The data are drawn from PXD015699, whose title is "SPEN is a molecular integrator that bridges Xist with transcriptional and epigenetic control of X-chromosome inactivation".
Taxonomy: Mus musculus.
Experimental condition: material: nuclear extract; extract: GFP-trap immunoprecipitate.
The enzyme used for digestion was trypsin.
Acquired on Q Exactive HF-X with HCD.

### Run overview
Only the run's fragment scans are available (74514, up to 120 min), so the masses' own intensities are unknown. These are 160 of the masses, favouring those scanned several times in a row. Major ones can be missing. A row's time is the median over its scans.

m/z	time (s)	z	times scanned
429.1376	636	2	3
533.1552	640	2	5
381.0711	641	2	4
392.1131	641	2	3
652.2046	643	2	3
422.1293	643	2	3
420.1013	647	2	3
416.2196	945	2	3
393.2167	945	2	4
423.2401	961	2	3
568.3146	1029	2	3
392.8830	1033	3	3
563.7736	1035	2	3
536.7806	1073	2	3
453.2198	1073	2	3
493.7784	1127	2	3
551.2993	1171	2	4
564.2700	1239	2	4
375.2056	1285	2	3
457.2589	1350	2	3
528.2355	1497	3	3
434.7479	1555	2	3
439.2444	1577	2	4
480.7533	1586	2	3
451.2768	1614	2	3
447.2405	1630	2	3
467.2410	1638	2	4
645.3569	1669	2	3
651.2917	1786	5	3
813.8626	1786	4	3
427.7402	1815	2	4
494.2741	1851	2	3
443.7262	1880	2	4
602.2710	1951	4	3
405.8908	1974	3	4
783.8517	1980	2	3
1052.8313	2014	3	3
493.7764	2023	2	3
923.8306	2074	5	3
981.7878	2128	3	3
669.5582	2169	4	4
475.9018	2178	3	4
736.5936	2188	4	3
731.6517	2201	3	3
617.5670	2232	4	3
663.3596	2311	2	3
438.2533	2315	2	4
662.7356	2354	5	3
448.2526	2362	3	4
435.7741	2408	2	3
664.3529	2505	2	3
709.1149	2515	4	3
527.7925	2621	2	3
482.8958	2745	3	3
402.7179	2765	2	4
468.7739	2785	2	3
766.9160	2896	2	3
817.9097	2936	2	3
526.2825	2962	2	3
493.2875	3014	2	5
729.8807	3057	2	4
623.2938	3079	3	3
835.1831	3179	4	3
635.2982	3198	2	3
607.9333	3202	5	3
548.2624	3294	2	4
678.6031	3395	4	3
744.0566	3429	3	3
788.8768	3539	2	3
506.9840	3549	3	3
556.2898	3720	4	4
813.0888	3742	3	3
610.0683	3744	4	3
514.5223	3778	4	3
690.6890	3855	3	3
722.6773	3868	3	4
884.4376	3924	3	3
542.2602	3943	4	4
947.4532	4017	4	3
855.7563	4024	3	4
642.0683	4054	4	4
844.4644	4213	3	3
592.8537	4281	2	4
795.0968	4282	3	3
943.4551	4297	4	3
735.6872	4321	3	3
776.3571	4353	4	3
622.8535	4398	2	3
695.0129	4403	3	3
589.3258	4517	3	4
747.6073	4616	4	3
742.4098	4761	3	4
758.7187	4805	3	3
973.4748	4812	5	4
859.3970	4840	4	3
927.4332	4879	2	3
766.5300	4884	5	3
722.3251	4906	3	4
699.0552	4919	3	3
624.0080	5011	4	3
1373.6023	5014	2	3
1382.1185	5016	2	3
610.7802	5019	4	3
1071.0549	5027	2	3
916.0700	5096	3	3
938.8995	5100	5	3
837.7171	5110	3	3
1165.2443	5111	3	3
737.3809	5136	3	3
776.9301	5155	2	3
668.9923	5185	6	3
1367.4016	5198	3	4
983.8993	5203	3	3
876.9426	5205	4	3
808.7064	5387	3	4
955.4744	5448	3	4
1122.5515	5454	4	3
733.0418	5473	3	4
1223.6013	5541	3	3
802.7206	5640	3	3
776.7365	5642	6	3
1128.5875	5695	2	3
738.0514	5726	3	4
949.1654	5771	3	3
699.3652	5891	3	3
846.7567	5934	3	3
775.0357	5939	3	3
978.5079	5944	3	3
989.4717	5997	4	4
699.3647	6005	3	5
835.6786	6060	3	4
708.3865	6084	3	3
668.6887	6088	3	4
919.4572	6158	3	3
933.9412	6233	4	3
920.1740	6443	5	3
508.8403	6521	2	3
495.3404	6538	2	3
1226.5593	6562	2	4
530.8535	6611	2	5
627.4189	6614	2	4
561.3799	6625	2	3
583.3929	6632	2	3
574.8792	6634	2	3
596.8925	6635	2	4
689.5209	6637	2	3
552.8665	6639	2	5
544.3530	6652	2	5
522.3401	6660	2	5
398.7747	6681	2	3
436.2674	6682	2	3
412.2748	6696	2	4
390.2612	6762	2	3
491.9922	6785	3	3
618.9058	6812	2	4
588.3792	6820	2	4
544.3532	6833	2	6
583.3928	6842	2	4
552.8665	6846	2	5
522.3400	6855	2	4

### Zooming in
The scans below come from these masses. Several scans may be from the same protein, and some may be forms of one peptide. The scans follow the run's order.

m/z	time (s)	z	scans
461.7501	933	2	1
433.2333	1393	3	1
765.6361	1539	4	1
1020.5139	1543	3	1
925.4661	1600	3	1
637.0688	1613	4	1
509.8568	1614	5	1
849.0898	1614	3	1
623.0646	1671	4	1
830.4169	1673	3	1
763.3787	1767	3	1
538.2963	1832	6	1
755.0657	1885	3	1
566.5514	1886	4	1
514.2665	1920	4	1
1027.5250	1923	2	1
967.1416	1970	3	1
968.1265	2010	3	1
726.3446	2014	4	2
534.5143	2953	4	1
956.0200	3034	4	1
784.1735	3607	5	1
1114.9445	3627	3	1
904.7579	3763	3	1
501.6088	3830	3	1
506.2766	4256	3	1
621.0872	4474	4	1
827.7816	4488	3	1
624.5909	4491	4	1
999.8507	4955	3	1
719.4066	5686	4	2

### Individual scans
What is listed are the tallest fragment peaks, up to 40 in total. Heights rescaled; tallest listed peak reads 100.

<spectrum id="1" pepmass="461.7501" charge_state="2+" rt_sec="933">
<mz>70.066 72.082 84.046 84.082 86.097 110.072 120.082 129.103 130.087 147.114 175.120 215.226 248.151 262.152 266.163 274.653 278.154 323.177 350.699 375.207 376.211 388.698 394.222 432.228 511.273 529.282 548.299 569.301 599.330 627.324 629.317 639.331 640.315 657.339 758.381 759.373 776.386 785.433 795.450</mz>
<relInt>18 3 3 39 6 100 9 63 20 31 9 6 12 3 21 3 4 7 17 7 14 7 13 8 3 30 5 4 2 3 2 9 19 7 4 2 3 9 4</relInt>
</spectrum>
Peak labels: 70.066 immonium P; 84.046 immonium Q-NH3; 84.082 immonium K-NH3; 110.072 immonium H; 129.103 y1-H2O+; 130.087 y1-NH3+; 147.114 y1+; 248.151 b2-H2O+; 266.163 b2+; 274.653 b5++; 278.154 y2+; 323.177 b6++; 375.207 y3+; 376.211 b3-H2O+; 388.698 b7++; 394.222 b3+; 432.228 y4+; 529.282 y5+; 548.299 b5+; 640.315 y6-NH3+; 657.339 y6+; 758.381 b7-H2O+; 759.373 b7-NH3+; 776.386 b7+; 785.433 y7+
Call: HKQPGPMK
Conf.: secure

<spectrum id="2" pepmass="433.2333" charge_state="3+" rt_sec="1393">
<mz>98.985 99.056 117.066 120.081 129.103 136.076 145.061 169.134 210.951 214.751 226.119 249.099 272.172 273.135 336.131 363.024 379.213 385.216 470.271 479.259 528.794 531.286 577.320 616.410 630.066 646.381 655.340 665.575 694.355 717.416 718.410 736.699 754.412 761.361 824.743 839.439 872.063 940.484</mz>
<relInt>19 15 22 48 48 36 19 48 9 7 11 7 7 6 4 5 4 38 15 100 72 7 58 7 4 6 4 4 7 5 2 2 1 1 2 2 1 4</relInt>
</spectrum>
Peak labels: 117.066 a2+; 145.061 b2+; 272.172 y2+; 385.216 y10+++; 470.271 y4+; 479.259 y8++; 528.794 y9++; 577.320 y10++; 839.439 y7-NH3+; 940.484 y8-NH3+
Call: GSPVTTREPTPR
Conf.: probable

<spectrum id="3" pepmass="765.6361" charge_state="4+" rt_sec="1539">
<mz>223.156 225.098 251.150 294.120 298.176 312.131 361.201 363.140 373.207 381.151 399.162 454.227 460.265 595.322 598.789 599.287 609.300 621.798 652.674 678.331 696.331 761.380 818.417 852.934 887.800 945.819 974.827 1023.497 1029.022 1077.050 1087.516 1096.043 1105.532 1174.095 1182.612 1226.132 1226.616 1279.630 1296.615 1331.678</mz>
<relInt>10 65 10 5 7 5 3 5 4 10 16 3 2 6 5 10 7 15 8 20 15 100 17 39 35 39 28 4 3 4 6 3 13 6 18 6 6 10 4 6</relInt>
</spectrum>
Peak labels: 223.156 int HL-CO; 225.098 b2+; 251.150 int HL; 294.120 b3-H2O+; 298.176 int SPL; 312.131 b3+; 373.207 y5++; 381.151 b4-H2O+; 399.162 b4+; 460.265 y3+; 609.300 b6+; 621.798 b13++; 678.331 b14++; 696.331 b7+; 761.380 prec-NH3++++; 852.934 y15++; 887.800 y25+++; 945.819 y27+++; 974.827 y28+++; 1077.050 y19++; 1087.516 b12-H2O+; 1105.532 b12+; 1174.095 y22-NH3++; 1182.612 y22++; 1226.132 y23++
Call: HSSSPLSPGGPTHLAKPTATSSSERERER
Conf.: probable

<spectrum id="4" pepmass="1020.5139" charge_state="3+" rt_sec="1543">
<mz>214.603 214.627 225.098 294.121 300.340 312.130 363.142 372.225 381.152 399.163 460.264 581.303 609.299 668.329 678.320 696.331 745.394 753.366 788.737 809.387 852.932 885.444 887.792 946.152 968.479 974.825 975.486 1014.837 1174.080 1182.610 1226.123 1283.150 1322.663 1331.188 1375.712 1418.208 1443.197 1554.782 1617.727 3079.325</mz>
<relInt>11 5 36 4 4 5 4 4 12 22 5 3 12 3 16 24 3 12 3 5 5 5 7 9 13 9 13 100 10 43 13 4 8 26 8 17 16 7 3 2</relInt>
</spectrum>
The same neutral mass as scan 3, in a different charge state and at about the same time. Recurring here: scan 3's b4+, b6+, b7+, y3+, y15++, y22++, y23++ and y28+++.
Peak labels: 225.098 b2+; 294.121 b3-H2O+; 312.130 b3+; 381.152 b4-H2O+; 399.163 b4+; 460.264 y3+; 581.303 a6+; 609.299 b6+; 678.320 b7-H2O+; 696.331 b7+; 745.394 y5+; 753.366 y13++; 852.932 y15++; 974.825 y28+++; 1014.837 prec-NH3+++; 1174.080 y22-NH3++; 1182.610 y22++; 1226.123 y23++; 1322.663 y25-NH3++; 1331.188 y25++; 1418.208 y27++; 1443.197 b28++; 1554.782 b16+
Call: HSSSPLSPGGPTHLAKPTATSSSERERER
Conf.: probable

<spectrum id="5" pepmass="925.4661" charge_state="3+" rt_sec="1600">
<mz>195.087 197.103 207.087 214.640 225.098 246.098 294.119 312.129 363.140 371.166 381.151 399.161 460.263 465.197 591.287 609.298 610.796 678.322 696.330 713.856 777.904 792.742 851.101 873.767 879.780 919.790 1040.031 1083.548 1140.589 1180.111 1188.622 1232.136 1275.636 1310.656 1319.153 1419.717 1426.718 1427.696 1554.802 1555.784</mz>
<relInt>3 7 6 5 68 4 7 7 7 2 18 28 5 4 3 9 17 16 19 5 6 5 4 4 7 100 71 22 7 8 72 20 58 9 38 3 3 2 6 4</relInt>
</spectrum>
Against scan 3, this peptide measures about 285.14 Da lighter. The peaks in common include scan 3's b2+, b3+, b4+, b6+, b7+ and y3+. Moved by the same mass, divided by the ion's charge: scan 3's y22++ to 1040.031 (y20++ here), y23++ to 1083.548 (y21++ here), y28+++ to 879.780 (y26+++ here).
Peak labels: 197.103 a2+; 207.087 b2-H2O+; 225.098 b2+; 294.119 b3-H2O+; 312.129 b3+; 371.166 a4+; 381.151 b4-H2O+; 399.161 b4+; 460.263 y3+; 591.287 b6-H2O+; 609.298 b6+; 610.796 y11++; 678.322 b7-H2O+; 696.330 b7+; 713.856 b15++; 777.904 b16++; 879.780 y26+++; 919.790 prec-NH3+++; 1040.031 y20++; 1083.548 y21++; 1180.111 y23-NH3++; 1188.622 y23++; 1232.136 y24++; 1275.636 y25++; 1310.656 y26-NH3++; 1319.153 y26++; 1419.717 y13+; 1426.718 b15+; 1554.802 b16+
Call: HSSSPLSPGGPTHLAKPTATSSSERER
Conf.: probable

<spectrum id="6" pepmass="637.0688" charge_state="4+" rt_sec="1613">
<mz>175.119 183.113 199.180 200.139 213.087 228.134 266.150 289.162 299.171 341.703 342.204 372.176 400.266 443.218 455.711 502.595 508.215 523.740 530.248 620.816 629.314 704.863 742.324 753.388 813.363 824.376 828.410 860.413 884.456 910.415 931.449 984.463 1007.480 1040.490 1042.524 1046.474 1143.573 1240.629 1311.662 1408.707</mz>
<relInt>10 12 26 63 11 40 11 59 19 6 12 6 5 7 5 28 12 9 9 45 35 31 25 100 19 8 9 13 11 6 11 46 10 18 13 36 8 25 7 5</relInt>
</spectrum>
Peak labels: 200.139 a2+; 213.087 int PD; 228.134 b2+; 266.150 int PPA; 299.171 b3+; 341.703 y5++; 372.176 int PHH; 443.218 int APHH; 502.595 y14+++; 530.248 int PHHAS; 620.816 y11++; 704.863 y13++; 753.388 y14++; 828.410 b8+; 884.456 y7+; 1040.490 b10+; 1042.524 y9+; 1143.573 y10+; 1240.629 y11+; 1311.662 y12+; 1408.707 y13+
Call: NLAPHHASPDPPAPTSASDLHREK
Conf.: probable

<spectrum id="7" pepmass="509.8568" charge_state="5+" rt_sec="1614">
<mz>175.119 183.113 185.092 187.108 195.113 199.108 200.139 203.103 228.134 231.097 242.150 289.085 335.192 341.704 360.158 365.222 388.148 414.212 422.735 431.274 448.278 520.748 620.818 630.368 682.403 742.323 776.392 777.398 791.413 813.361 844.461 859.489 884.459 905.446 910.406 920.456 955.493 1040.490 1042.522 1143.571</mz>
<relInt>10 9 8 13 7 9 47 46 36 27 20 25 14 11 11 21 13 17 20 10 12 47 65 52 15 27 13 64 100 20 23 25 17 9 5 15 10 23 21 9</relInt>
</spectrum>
The same neutral mass as scan 6, at another charge and at about the same time. Shared peaks include scan 6's b2+, b10+, y5++, y7+, y9+, y10+ and y11++.
Peak labels: 200.139 a2+; 228.134 b2+; 341.704 y5++; 414.212 y11+++; 520.748 b10++; 620.818 y11++; 682.403 y5+; 884.459 y7+; 955.493 y8+; 1040.490 b10+; 1042.522 y9+; 1143.571 y10+
Call: NLAPHHASPDPPAPTSASDLHREK
Conf.: probable

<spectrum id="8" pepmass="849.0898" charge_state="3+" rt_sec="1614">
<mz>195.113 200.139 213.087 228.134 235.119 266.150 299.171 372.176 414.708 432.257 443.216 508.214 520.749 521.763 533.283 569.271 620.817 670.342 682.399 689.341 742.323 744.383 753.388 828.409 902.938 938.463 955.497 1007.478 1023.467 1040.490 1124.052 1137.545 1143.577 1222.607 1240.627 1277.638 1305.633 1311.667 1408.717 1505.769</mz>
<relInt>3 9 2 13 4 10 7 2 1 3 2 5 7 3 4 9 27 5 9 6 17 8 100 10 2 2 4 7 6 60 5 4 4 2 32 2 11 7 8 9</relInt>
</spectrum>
The same neutral mass as scan 7, at another charge and at about the same time. Recurring here: scan 7's b2+, b10+, b10++, y5+, y8+, y10+ and y11++.
Peak labels: 195.113 int PP; 200.139 a2+; 213.087 int PD; 228.134 b2+; 235.119 int PH; 266.150 int PPA; 299.171 b3+; 372.176 int PHH; 414.708 b8++; 432.257 y3+; 443.216 int APHH; 520.749 b10++; 521.763 y9++; 533.283 b5+; 569.271 b11++; 620.817 y11++; 670.342 b6+; 682.399 y5+; 744.383 y14-H2O++; 753.388 y14++; 828.409 b8+; 902.938 y17++; 938.463 y18++; 955.497 y8+; 1023.467 b10-NH3+; 1040.490 b10+; 1124.052 y21++; 1137.545 b11+; 1143.577 y10+; 1222.607 y11-H2O+; 1240.627 y11+; 1277.638 a13+; 1305.633 b13+; 1311.667 y12+; 1408.717 y13+; 1505.769 y14+
Call: NLAPHHASPDPPAPTSASDLHREK
Conf.: secure

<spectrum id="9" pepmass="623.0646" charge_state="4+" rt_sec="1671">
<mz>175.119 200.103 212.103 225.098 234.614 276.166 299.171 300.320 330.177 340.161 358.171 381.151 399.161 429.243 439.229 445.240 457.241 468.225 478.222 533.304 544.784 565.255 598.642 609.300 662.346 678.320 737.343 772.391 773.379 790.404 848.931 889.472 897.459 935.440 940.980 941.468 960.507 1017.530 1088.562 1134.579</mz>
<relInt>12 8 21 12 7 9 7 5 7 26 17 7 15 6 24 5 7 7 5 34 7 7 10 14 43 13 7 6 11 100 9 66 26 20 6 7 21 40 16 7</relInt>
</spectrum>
Against scan 5, the neutral mass is about 285.15 Da lighter. Shared peaks include that scan's b2+, b4+ and b6+. Shifted by that mass, divided by the ion's charge: that scan's y3+ to 175.119 (y1+ here), y11++ to 468.225 (y9++ here), y13+ to 1134.579 (y11+ here), y20++ to 897.459 (y18++ here), y21++ to 940.980 (y19++ here).
Peak labels: 175.119 y1+; 212.103 int PGG; 225.098 b2+; 381.151 b4-H2O+; 399.161 b4+; 468.225 y9++; 478.222 y4+; 565.255 y5+; 598.642 y18+++; 609.300 b6+; 678.320 b7-H2O+; 737.343 y7+; 848.931 y17++; 897.459 y18++; 935.440 y9+; 940.980 y19++; 1134.579 y11+
Call: HSSSPLSPGGPTHLAKPTATSSSER
Conf.: probable
Probable co-eluting peptide: GTAGAVQEGSITR/2 at m/z 623.82, with 276.166 y2+; 358.171 b5+; 457.241 b6+; 533.304 y5+; 662.346 y6+; 790.404 y7+; 889.472 y8+; 960.507 y9+; 1017.530 y10+; 1088.562 y11+

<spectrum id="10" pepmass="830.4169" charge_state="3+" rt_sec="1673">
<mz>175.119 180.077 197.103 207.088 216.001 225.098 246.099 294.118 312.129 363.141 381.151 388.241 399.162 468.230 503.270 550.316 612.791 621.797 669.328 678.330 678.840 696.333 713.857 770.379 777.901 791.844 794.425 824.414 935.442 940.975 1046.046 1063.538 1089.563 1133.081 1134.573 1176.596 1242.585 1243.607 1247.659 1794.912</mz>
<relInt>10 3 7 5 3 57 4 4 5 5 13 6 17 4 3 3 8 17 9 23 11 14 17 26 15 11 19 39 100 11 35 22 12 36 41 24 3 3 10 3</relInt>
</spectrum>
The same neutral mass as scan 9, at another charge and at about the same time. Shared peaks include that scan's b2+, b4+, y1+, y9+, y11+ and y19++.
Peak labels: 175.119 y1+; 197.103 a2+; 207.088 b2-H2O+; 225.098 b2+; 294.118 b3-H2O+; 312.129 b3+; 381.151 b4-H2O+; 399.162 b4+; 612.791 b13-H2O++; 621.797 b13++; 669.328 b14-H2O++; 696.333 b7+; 713.857 b15++; 777.901 b16++; 824.414 prec-H2O+++; 935.442 y9+; 940.975 y19++; 1046.046 y21++; 1063.538 y10+; 1089.563 y22++; 1133.081 y23++; 1134.573 y11+; 1176.596 y24++; 1242.585 b13+; 1247.659 y12+
Call: HSSSPLSPGGPTHLAKPTATSSSER
Conf.: probable

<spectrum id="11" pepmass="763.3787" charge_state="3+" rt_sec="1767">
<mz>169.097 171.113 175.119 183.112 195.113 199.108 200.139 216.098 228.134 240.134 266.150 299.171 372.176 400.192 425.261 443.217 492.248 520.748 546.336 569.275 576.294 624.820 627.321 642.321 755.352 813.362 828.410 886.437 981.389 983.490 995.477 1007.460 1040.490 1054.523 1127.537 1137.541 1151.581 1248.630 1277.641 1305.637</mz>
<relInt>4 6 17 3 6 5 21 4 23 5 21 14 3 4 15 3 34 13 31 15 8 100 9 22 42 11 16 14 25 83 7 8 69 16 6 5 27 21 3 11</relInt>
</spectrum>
Compared with scan 6, this peptide measures about 257.13 Da lighter. Shared peaks include scan 6's b2+, b3+, b8+ and b10+. Shifted by that mass, divided by the ion's charge: that scan's y7+ to 627.321 (y5+ here), y10+ to 886.437 (y8+ here), y11+ to 983.490 (y9+ here), y11++ to 492.248 (y9++ here), y12+ to 1054.523 (y10+ here).
Peak labels: 169.097 int AP; 171.113 int PT-CO; 175.119 y1+; 195.113 int PP; 199.108 int PT; 200.139 a2+; 228.134 b2+; 266.150 int PPA; 299.171 b3+; 372.176 int PHH; 425.261 y3+; 443.217 int APHH; 492.248 y9++; 520.748 b10++; 569.275 b11++; 576.294 y11++; 624.820 y12++; 627.321 y5+; 828.410 b8+; 886.437 y8+; 983.490 y9+; 995.477 y19++; 1040.490 b10+; 1054.523 y10+; 1137.541 b11+; 1151.581 y11+; 1248.630 y12+; 1277.641 a13+; 1305.637 b13+
Call: NLAPHHASPDPPAPTSASDLHR
Conf.: secure

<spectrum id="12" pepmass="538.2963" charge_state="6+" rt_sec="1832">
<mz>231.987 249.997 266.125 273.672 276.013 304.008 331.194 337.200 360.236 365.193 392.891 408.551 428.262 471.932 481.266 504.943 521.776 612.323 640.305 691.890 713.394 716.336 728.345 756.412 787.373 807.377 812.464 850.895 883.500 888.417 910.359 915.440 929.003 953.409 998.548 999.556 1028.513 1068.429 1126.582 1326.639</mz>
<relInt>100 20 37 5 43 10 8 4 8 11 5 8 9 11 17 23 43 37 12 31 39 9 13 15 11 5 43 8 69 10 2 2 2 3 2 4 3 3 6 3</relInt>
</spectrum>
Peak labels: 266.125 int AGH; 331.194 y3+; 392.891 b10+++; 408.551 y12+++; 481.266 b13+++; 504.943 b14+++; 612.323 y12++; 929.003 b17-NH3++; 1126.582 y11+
Call: VARPERPRVDAGHAFLTKPPAREPASSPSK
Conf.: uncertain

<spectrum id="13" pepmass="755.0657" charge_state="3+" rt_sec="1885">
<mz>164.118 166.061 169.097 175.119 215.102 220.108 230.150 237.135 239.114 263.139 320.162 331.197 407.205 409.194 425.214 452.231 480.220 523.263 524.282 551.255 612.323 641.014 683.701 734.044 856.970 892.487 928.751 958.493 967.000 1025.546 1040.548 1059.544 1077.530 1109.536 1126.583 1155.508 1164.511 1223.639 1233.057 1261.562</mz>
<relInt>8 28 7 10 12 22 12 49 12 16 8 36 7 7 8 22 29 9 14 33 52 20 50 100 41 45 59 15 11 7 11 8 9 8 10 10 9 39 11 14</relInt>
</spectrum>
Peak labels: 215.102 b2+; 331.197 y3+; 480.220 b5+; 523.263 a6+; 551.255 b6+; 612.323 y12++; 683.701 y20+++; 856.970 y16++; 892.487 y17++; 958.493 y9+; 967.000 b19++; 1040.548 b10+; 1126.583 y11+; 1223.639 y12+
Call: VDAGHAFLTKPPAREPASSPSK
Conf.: probable

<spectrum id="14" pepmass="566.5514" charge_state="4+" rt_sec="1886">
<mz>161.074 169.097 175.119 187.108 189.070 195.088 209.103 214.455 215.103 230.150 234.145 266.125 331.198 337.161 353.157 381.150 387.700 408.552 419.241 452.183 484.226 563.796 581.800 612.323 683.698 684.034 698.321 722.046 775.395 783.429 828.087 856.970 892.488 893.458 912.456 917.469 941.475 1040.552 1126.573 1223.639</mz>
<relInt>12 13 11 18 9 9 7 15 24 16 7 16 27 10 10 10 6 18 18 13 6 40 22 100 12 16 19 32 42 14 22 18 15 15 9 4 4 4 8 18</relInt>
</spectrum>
The same neutral mass as scan 13, in a different charge state and at about the same time. Shared peaks include scan 13's b10+, y3+, y11+, y12+, y12++, y16++, y17++ and y20+++.
Peak labels: 169.097 int PA; 187.108 a2+; 195.088 int GH; 209.103 int HA; 215.103 b2+; 230.150 int TK; 234.145 y2+; 266.125 int AGH; 331.198 y3+; 337.161 int AGHA; 381.150 int DAGH; 408.552 y12+++; 563.796 y11++; 612.323 y12++; 683.698 y20+++; 684.034 y20+++ isotope; 698.321 b7+; 722.046 y21+++; 783.429 y15++; 856.970 y16++; 892.488 y17++; 912.456 b9+; 941.475 y9-NH3+; 1040.552 b10+; 1126.573 y11+; 1223.639 y12+
Call: VDAGHAFLTKPPAREPASSPSK
Conf.: probable

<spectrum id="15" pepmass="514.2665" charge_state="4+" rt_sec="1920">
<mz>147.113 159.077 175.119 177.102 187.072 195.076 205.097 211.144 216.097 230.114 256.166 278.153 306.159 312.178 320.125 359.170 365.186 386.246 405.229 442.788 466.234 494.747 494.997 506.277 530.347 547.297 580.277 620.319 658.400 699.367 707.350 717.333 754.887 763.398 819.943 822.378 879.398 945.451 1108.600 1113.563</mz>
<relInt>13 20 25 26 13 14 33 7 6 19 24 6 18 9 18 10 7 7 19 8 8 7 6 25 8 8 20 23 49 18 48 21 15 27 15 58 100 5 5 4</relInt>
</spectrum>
Peak labels: 147.113 y1+; 230.114 b2+; 278.153 y2+; 359.170 y6++; 365.186 y3+; 466.234 y4+; 580.277 y5+; 699.367 y12++; 717.333 y6+; 754.887 y13-NH3++; 763.398 y13++; 819.943 y14++; 1113.563 y10+
Call: TQDALQQRPSVLHNTSMK
Conf.: secure
Probable co-eluting peptide: FGDSNTVMR/2 at m/z 513.74, with 175.119 y1+; 205.097 b2+; 306.159 y2+; 320.125 b3+; 405.229 y3+; 506.277 y4+; 620.319 y5+; 707.350 y6+; 822.378 y7+; 879.398 y8+

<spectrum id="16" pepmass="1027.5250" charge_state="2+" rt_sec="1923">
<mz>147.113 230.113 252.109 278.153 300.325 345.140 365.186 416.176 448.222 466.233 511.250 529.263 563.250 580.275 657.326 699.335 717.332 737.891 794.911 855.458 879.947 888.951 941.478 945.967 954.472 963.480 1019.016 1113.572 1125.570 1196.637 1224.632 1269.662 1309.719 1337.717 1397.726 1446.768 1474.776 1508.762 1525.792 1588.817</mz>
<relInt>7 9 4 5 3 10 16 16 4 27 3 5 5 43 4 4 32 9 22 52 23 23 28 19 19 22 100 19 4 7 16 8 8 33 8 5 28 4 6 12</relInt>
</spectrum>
Same neutral mass as scan 15, in a different charge state and at about the same time. Shared peaks include that scan's b2+, y1+, y2+, y3+, y4+, y5+, y6+ and y10+.
Peak labels: 147.113 y1+; 230.113 b2+; 252.109 int HN; 278.153 y2+; 345.140 b3+; 365.186 y3+; 416.176 b4+; 448.222 y4-H2O+; 466.233 y4+; 511.250 b5-H2O+; 529.263 b5+; 563.250 y5-NH3+; 580.275 y5+; 657.326 b6+; 717.332 y6+; 737.891 b13++; 794.911 b14++; 855.458 y15++; 879.947 b16-H2O++; 888.951 b16++; 941.478 b8+; 945.967 b17-NH3++; 954.472 b17++; 1019.016 prec-NH3++; 1113.572 y10+; 1125.570 b10+; 1196.637 a11+; 1224.632 b11+; 1269.662 y11+; 1309.719 a12+; 1337.717 b12+; 1397.726 y12+; 1474.776 b13+; 1508.762 y13-NH3+; 1525.792 y13+; 1588.817 b14+
Call: TQDALQQRPSVLHNTSMK
Conf.: secure

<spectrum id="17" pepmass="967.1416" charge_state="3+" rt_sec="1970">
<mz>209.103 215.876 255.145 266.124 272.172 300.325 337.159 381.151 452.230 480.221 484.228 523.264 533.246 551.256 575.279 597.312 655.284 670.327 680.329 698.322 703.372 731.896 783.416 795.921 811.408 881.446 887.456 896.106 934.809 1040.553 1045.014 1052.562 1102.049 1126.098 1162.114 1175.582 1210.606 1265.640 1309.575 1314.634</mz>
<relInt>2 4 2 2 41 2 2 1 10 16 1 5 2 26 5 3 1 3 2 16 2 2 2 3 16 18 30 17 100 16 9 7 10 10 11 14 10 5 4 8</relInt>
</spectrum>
Against scan 14, this peptide measures about 636.23 Da heavier. Recurring here: scan 14's b7+ and b10+. Shifted by that mass, divided by the ion's charge: that scan's y17++ to 1210.606 (y22++ here).
Peak labels: 209.103 int HA; 255.145 y2-NH3+; 266.124 int AGH; 272.172 y2+; 337.159 int AGHA; 381.151 int DAGH; 480.221 b5+; 523.264 a6+; 533.246 b6-H2O+; 551.256 b6+; 575.279 y5+; 670.327 a7+; 698.322 b7+; 703.372 y6+; 783.416 a8+; 795.921 b15++; 811.408 b8+; 881.446 y17-H3PO4++; 887.456 y8+; 1040.553 b10+; 1045.014 y19++; 1052.562 y20-H3PO4++; 1126.098 y21-H3PO4++; 1210.606 y22++; 1265.640 b25-H3PO4++; 1309.575 y12+; 1314.634 b25++
Call: VDAGHAFLTKPPAREPASS[Phospho]PSKSSEPR
Conf.: favoured
Other contenders: VDAGHAFLTKPPAREPAS[Phospho]SPSKSSEPR (outside chance)
Positional isomers that this scan does not fully resolve.

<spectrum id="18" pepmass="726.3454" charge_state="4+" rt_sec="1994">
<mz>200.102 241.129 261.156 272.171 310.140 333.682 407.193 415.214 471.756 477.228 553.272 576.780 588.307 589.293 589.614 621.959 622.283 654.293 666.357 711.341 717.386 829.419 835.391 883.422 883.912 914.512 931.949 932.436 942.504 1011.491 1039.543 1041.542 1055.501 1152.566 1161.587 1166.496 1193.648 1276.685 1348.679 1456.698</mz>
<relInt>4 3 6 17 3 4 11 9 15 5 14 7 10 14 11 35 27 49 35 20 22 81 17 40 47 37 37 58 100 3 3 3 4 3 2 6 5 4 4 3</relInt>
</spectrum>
Peak labels: 261.156 y3+; 310.140 int PPD; 333.682 b6++; 407.193 int PPPD; 415.214 b7++; 471.756 b8++; 477.228 y5+; 553.272 b5+; 654.293 y19+++; 666.357 b6+; 711.341 y7+; 829.419 b7+; 883.422 y18-H3PO4++; 914.512 a8+; 931.949 y19-H3PO4++; 942.504 b8+; 1348.679 b12+; 1456.698 y15-H3PO4+
Call: RPPSDLYLPPPDHGTPARGS[Phospho]PHSEGGK
Conf.: uncertain
Other contenders: RPPSDLYLPPPDHGT[Phospho]PARGSPHSEGGK (outside chance)
Positional isomers that this scan does not fully resolve.

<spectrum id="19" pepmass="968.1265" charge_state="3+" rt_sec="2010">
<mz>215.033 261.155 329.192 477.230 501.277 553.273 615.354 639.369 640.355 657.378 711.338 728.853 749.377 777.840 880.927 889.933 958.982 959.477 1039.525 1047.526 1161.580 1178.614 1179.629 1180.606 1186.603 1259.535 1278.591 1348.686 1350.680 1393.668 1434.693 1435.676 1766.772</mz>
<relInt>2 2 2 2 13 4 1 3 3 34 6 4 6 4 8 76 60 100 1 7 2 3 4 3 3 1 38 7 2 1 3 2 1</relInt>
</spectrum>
Peak labels: 261.155 y3+; 477.230 y5+; 553.273 b5+; 711.338 y7+; 728.853 y15-H3PO4++; 777.840 y15++; 1047.526 b20-H3PO4++; 1161.580 y12-H3PO4+; 1259.535 y12+; 1348.686 b12+; 1766.772 y17+
Call: RPPSDLYLPPPDHGTPARGS[Phospho]PHSEGGK
Conf.: favoured

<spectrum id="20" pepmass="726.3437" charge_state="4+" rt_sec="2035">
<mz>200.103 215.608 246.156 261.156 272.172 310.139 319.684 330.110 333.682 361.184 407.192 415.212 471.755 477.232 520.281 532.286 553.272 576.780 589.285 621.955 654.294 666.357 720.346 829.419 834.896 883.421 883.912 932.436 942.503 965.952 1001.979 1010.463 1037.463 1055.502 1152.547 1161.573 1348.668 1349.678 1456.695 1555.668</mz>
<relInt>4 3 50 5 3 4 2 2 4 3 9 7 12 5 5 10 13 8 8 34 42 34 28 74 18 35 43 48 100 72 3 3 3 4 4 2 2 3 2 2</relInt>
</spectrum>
Peak labels: 261.156 y3+; 310.139 int PPD; 333.682 b6++; 407.192 int PPPD; 415.212 b7++; 471.755 b8++; 477.232 y5+; 520.281 b9++; 553.272 b5+; 654.294 y19+++; 666.357 b6+; 829.419 b7+; 834.896 y17-H3PO4++; 883.421 y18-H3PO4++; 942.503 b8+; 1161.573 y12-H3PO4+; 1456.695 y15-H3PO4+
Call: RPPSDLYLPPPDHGTPARGS[Phospho]PHSEGGK
Conf.: favoured
Other contenders: RPPSDLYLPPPDHGT[Phospho]PARGSPHSEGGK (outside chance)
Positional isomers that this scan does not fully resolve.

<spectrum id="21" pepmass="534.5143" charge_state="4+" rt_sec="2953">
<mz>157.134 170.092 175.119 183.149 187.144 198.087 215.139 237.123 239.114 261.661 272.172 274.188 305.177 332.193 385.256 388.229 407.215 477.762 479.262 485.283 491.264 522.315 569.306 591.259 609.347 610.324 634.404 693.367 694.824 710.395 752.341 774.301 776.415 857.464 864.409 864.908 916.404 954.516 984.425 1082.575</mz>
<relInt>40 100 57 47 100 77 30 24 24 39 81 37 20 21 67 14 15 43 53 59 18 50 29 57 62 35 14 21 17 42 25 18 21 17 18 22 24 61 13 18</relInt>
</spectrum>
Peak labels: 170.092 a2+; 175.119 y1+; 187.144 int LT-CO; 198.087 b2+; 215.139 int LT; 261.661 y4++; 272.172 y2+; 305.177 y5++; 385.256 y3+; 407.215 y11+++; 477.762 y8++; 491.264 b5-H2O+; 522.315 y4+; 591.259 b11++; 609.347 y5+; 610.324 y11++; 693.367 y6-NH3+; 710.395 y6+; 857.464 y7+; 864.409 y15++; 864.908 y15++ isotope; 916.404 b8+; 954.516 y8+; 1082.575 y10+
Call: QS[Dehydrated]PLTYEDHGAPFTSHLPR
Conf.: favoured

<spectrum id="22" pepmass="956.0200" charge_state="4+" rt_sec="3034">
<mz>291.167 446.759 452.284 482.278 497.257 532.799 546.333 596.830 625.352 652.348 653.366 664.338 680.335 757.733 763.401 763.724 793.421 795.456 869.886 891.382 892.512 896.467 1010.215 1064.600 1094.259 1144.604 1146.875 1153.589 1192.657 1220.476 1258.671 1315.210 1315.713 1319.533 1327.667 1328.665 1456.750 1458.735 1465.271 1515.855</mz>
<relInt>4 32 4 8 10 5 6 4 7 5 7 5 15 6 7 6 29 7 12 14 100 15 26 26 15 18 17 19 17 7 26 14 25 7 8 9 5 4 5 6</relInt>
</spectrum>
Peak labels: 446.759 y8++; 452.284 int PLLQ; 482.278 y9++; 497.257 y4+; 532.799 y10++; 596.830 y11++; 625.352 y5+; 653.366 y12++; 680.335 b7+; 793.421 b8+; 795.456 y7+; 892.512 y8+; 1010.215 y28+++; 1064.600 y10+; 1144.604 b22-H2O++; 1153.589 b22++; 1192.657 y11+; 1258.671 b24++; 1315.210 b25++; 1315.713 b25++ isotope; 1456.750 b28-NH3++; 1465.271 b28++; 1515.855 y14+
Call: LSAEAAHLPHLRPLPESQPSSSPLLQTAPGIKGHQR
Conf.: probable

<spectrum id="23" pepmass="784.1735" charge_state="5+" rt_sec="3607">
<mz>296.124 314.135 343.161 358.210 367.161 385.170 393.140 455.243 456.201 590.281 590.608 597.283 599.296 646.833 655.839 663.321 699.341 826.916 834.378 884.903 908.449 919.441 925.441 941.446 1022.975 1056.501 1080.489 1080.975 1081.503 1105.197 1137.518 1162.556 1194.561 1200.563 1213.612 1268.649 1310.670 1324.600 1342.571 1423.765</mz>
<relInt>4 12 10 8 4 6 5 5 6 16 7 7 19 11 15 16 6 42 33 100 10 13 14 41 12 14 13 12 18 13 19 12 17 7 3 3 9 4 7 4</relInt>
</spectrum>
Peak labels: 296.124 int PDT-H2O; 314.135 int PDT; 343.161 int IND; 385.170 int PDTA; 393.140 int NDY; 597.283 y11++; 663.321 y6+; 834.378 y15++; 884.903 y16++; 919.441 y9+; 941.446 y17++; 1022.975 y18++; 1056.501 y10+; 1080.489 y19++; 1137.518 y20++; 1200.563 y32+++; 1324.600 y12+
Call: GYPDTAALENRQTIINDYITSQQMHHNAASAMAQR
Conf.: probable

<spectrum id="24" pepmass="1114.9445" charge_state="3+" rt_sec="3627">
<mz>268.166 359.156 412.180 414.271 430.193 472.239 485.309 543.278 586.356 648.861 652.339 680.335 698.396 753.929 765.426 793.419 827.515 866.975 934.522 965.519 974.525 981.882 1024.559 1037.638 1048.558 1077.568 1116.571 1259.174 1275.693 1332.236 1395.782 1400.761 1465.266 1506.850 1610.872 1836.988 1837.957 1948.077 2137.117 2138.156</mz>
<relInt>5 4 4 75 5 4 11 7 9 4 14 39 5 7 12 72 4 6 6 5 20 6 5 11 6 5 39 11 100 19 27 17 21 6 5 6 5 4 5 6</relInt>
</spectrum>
Against scan 22, this peptide measures about 478.24 Da lighter. Shared peaks include that scan's b7+, b8+ and b28++. Shifted by that mass: that scan's y8+ to 414.271 (y4+ here), y10+ to 586.356 (y6+ here), y14+ to 1037.638 (y10+ here).
Peak labels: 268.166 int PGI; 359.156 int SAEA; 414.271 y4+; 472.239 b5+; 485.309 y5+; 543.278 b6+; 586.356 y6+; 648.861 b12++; 652.339 a7+; 680.335 b7+; 698.396 y14++; 753.929 b14++; 765.426 a8+; 793.419 b8+; 866.975 b16++; 965.519 b18-H2O++; 974.525 b18++; 1024.559 y29+++; 1037.638 y10+; 1275.693 y24++; 1332.236 y25++; 1395.782 y14+; 1400.761 y26++; 1465.266 b28++; 1506.850 b14+; 1610.872 y16+; 1836.988 y18+
Call: LSAEAAHLPHLRPLPESQPSSSPLLQTAPGIK
Conf.: probable

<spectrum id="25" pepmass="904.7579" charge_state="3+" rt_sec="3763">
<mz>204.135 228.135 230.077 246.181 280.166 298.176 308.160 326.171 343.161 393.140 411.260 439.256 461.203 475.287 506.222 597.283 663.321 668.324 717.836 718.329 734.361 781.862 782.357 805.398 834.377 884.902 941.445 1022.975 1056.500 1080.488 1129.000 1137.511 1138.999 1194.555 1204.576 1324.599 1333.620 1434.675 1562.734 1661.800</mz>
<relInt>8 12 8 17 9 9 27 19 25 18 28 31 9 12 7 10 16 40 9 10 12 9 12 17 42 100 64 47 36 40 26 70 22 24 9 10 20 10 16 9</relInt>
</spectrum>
Relative to scan 23, the neutral mass is about 1204.58 Da lighter. Recurring here: that scan's y11++, y12+, y15++, y16++, y17++, y18++, y19++ and y20++.
Peak labels: 228.135 int IN; 230.077 int ND; 298.176 a3+; 308.160 b3-H2O+; 326.171 b3+; 343.161 int IND; 393.140 int NDY; 411.260 a4+; 439.256 b4+; 506.222 int INDY; 597.283 y11++; 663.321 y6+; 668.324 b6+; 734.361 y7+; 781.862 y14-H2O++; 782.357 y14-H2O++ isotope; 805.398 y8+; 834.377 y15++; 884.902 y16++; 941.445 y17++; 1022.975 y18++; 1056.500 y10+; 1080.488 y19++; 1129.000 y20-NH3++; 1137.511 y20++; 1324.599 y12+
Call: [Gln->pyro-Glu]-QTIINDYITSQQMHHNAASAMAQR
Conf.: secure

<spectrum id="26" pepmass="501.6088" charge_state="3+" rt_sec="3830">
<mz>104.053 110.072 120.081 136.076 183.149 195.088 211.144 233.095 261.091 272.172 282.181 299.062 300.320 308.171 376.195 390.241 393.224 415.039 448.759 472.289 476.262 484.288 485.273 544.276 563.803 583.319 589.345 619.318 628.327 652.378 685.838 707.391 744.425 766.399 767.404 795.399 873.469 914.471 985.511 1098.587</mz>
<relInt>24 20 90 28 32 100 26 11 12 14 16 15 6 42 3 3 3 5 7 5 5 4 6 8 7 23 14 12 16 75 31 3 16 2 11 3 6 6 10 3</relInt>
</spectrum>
Peak labels: 110.072 immonium H; 120.081 immonium F; 183.149 int IP-CO; 195.088 b2+; 211.144 int IP; 272.172 y2+; 282.181 int PLA; 308.171 b3+; 472.289 y4+; 544.276 int PLAFD; 589.345 b6+; 652.378 y6+; 767.404 y7+; 914.471 y8+; 985.511 y9+; 1098.587 y10+
Call: GHIPLAFDPT[Dehydrated]SIPR
Conf.: favoured

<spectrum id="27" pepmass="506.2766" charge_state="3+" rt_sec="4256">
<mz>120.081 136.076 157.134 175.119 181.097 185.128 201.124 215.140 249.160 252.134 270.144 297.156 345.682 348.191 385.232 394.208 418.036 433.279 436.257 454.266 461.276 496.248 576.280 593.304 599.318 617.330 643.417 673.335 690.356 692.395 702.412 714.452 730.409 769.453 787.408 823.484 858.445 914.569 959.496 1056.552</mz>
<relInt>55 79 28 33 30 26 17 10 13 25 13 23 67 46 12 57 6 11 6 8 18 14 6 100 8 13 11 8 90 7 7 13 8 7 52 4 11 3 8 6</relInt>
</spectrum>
Peak labels: 120.081 immonium F; 136.076 immonium Y; 157.134 a2+; 175.119 y1+; 185.128 b2+; 252.134 int PTA-H2O; 270.144 int PTA; 297.156 y5++; 345.682 y6++; 348.191 b3+; 394.208 y7++; 433.279 a4+; 461.276 b4+; 496.248 y4+; 576.280 y5-NH3+; 593.304 y5+; 673.335 y6-NH3+; 690.356 y6+; 730.409 b7+; 787.408 y7+; 858.445 y8+; 959.496 y9+; 1056.552 y10+
Call: LAYLPTAPPPFSSR
Conf.: secure

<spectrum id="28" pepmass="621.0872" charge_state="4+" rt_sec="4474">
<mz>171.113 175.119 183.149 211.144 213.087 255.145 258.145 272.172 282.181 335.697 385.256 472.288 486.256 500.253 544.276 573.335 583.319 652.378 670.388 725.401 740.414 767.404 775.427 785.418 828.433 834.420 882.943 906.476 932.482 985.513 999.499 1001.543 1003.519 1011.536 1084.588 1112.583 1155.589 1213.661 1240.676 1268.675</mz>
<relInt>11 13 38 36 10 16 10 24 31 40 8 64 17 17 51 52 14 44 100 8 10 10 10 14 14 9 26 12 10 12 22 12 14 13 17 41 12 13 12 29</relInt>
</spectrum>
Peak labels: 175.119 y1+; 183.149 int IP-CO; 211.144 int IP; 213.087 int DP; 255.145 y2-NH3+; 258.145 b3+; 272.172 y2+; 282.181 int PLA; 335.697 y6++; 385.256 y3+; 472.288 y4+; 544.276 int PLAFD; 573.335 y5+; 652.378 y6-H2O+; 670.388 y6+; 767.404 y7-H2O+; 775.427 b15++; 785.418 y7+; 906.476 b17++; 932.482 y8+; 985.513 y9-H2O+; 1003.519 y9+; 1155.589 b11+; 1213.661 y11+; 1240.676 a12+; 1268.675 b12+
Call: GVTGVDLYRGHIPLAFDPTSIPR
Conf.: secure

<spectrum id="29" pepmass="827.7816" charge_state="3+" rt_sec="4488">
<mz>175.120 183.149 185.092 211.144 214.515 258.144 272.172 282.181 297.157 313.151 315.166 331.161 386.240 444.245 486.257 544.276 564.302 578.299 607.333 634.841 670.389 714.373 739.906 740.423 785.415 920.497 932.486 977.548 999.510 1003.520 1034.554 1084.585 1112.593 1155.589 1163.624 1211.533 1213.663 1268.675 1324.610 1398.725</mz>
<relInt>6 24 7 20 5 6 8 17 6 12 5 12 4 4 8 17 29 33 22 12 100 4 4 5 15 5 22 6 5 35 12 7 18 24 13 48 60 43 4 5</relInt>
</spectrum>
The same neutral mass as scan 28, at another charge and at about the same time. The peaks in common include scan 28's b12+, y1+, y2+, y6+, y7+, y8+, y9+ and y11+.
Peak labels: 175.120 y1+; 183.149 int IP-CO; 211.144 int IP; 258.144 b3+; 272.172 y2+; 282.181 int PLA; 297.157 b4-H2O+; 315.166 b4+; 544.276 int PLAFD; 578.299 b11++; 607.333 y11++; 634.841 b12++; 670.389 y6+; 739.906 b14++; 785.415 y7+; 920.497 y16++; 932.486 y8+; 1003.520 y9+; 1034.554 y18++; 1112.593 y20++; 1155.589 b11+; 1213.663 y11+; 1268.675 b12+
Call: GVTGVDLYRGHIPLAFDPTSIPR
Conf.: secure
Probable co-eluting peptide: TTQIPQWCVEYMR/2 at m/z 827.89, with 331.161 b3+; 444.245 b4+; 1211.533 y9+; 1324.610 y10+

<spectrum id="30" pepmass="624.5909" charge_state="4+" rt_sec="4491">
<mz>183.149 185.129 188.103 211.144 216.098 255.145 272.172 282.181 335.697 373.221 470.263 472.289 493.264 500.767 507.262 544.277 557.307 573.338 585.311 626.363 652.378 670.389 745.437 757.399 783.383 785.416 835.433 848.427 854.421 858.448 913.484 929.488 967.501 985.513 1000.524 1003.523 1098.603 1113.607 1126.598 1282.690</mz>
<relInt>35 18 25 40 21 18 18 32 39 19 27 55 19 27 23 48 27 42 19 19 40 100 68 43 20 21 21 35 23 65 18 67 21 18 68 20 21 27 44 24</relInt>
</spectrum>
Peak labels: none
Call: unassigned

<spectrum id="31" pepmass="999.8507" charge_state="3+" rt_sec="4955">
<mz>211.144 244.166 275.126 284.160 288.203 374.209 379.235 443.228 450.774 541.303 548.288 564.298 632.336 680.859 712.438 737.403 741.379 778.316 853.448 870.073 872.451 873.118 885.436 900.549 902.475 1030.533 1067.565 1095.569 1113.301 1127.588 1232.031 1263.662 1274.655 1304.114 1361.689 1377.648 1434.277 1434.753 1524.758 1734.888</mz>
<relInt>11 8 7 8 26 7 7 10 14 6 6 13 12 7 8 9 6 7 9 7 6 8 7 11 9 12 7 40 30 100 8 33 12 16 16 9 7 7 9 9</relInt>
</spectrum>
Peak labels: 211.144 int PL; 275.126 b2+; 288.203 y2+; 374.209 int PLY; 379.235 int PLPA; 548.288 b10++; 564.298 y11++; 632.336 b12++; 680.859 b13++; 712.438 y6+; 737.403 b14++; 741.379 b6+; 853.448 b16-H2O++; 885.436 b8+; 902.475 y8+; 1030.533 y10+; 1095.569 b10+; 1127.588 y11+; 1263.662 b12+; 1274.655 y12+; 1361.689 y13+; 1524.758 y14+; 1734.888 y16+
Call: HHPQQLSGPLPAPLYSFPGASCPVLDLR
Conf.: secure

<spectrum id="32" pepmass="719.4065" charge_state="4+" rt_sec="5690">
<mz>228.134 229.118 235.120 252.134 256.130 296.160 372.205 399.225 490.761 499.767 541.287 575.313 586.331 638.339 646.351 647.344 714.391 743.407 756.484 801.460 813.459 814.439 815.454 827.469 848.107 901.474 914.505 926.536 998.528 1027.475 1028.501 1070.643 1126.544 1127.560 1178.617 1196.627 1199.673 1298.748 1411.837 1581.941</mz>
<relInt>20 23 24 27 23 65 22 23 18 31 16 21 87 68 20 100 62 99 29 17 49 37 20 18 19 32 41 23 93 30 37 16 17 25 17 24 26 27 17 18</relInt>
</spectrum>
Peak labels: 228.134 int QV; 229.118 int ID; 235.120 int PH; 256.130 int TPG; 296.160 int PPT; 372.205 y7++; 399.225 b4+; 490.761 y10-H2O++; 499.767 y10++; 541.287 y11-H2O++; 575.313 y5+; 638.339 y13-H2O++; 646.351 y6+; 647.344 y13++; 743.407 y7+; 901.474 y9+; 998.528 y10+; 1178.617 y12-H2O+; 1196.627 y12+; 1581.941 b15+
Call: GIIDLSQVPHLPVLVPPTPGTPATAIDR
Conf.: probable

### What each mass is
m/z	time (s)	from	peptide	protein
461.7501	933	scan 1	HKQPGPMK	Ncor2
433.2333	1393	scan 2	GSPVTTREPTPR	Ncor2
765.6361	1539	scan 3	HSSSPLSPGGPTHLAKPTATSSSERERER	Ncor2
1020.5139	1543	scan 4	HSSSPLSPGGPTHLAKPTATSSSERERER	Ncor2
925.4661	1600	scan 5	HSSSPLSPGGPTHLAKPTATSSSERER	Ncor2
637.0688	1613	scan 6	NLAPHHASPDPPAPTSASDLHREK	Ncor2
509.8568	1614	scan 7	NLAPHHASPDPPAPTSASDLHREK	Ncor2
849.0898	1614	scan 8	NLAPHHASPDPPAPTSASDLHREK	Ncor2
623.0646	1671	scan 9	HSSSPLSPGGPTHLAKPTATSSSER	Ncor2
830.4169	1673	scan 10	HSSSPLSPGGPTHLAKPTATSSSER	Ncor2
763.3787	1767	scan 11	NLAPHHASPDPPAPTSASDLHR	Ncor2
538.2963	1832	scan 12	VARPERPRVDAGHAFLTKPPAREPASSPSK (uncertain)	Ncor2, if the peptide is right
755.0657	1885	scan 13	VDAGHAFLTKPPAREPASSPSK	Ncor2
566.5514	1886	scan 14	VDAGHAFLTKPPAREPASSPSK	Ncor2
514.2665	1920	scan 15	TQDALQQRPSVLHNTSMK	Ncor2
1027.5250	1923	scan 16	TQDALQQRPSVLHNTSMK	Ncor2
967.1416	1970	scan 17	VDAGHAFLTKPPAREPASS[Phospho]PSKSSEPR (site uncertain)	Ncor2
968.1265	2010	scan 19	RPPSDLYLPPPDHGTPARGS[Phospho]PHSEGGK (uncertain)	Ncor2, if the peptide is right
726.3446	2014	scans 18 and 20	RPPSDLYLPPPDHGTPARGS[Phospho]PHSEGGK (uncertain)	Ncor2, if the peptide is right
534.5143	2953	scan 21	QS[Dehydrated]PLTYEDHGAPFTSHLPR (uncertain)	Ncor2, if the peptide is right
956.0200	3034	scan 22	LSAEAAHLPHLRPLPESQPSSSPLLQTAPGIKGHQR	Ncor2
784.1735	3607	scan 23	GYPDTAALENRQTIINDYITSQQMHHNAASAMAQR	Ncor2
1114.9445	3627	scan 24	LSAEAAHLPHLRPLPESQPSSSPLLQTAPGIK	Ncor2
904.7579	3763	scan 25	[Gln->pyro-Glu]-QTIINDYITSQQMHHNAASAMAQR	Ncor2
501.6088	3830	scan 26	GHIPLAFDPT[Dehydrated]SIPR (uncertain)	Ncor2, if the peptide is right
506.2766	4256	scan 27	LAYLPTAPPPFSSR	Ncor2
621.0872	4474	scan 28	GVTGVDLYRGHIPLAFDPTSIPR	Ncor2
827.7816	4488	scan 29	GVTGVDLYRGHIPLAFDPTSIPR	Ncor2
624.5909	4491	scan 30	no label	-
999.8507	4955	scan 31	HHPQQLSGPLPAPLYSFPGASCPVLDLR	Ncor2
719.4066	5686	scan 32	GIIDLSQVPHLPVLVPPTPGTPATAIDR	Ncor2

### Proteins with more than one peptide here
- Scans 1, 2, 3, 4, 5, 6, 7, 8, 9, 10, 11, 13, 14, 15, 16, 17, 18, 22, 23, 24, 25, 27, 28, 29, 31 and 32: 19 peptides of Nuclear receptor corepressor 2 (Ncor2, Q9WU42). These scans cover residues 1527-1538, 1587-1609, 1643-1677, 1701-1771, 1822-1839, 1911-1937, 1956-1979, 2043-2086 and 2105-2159 of its 2472 residues. Scans 12, 19, 20, 21 and 26 may belong here too.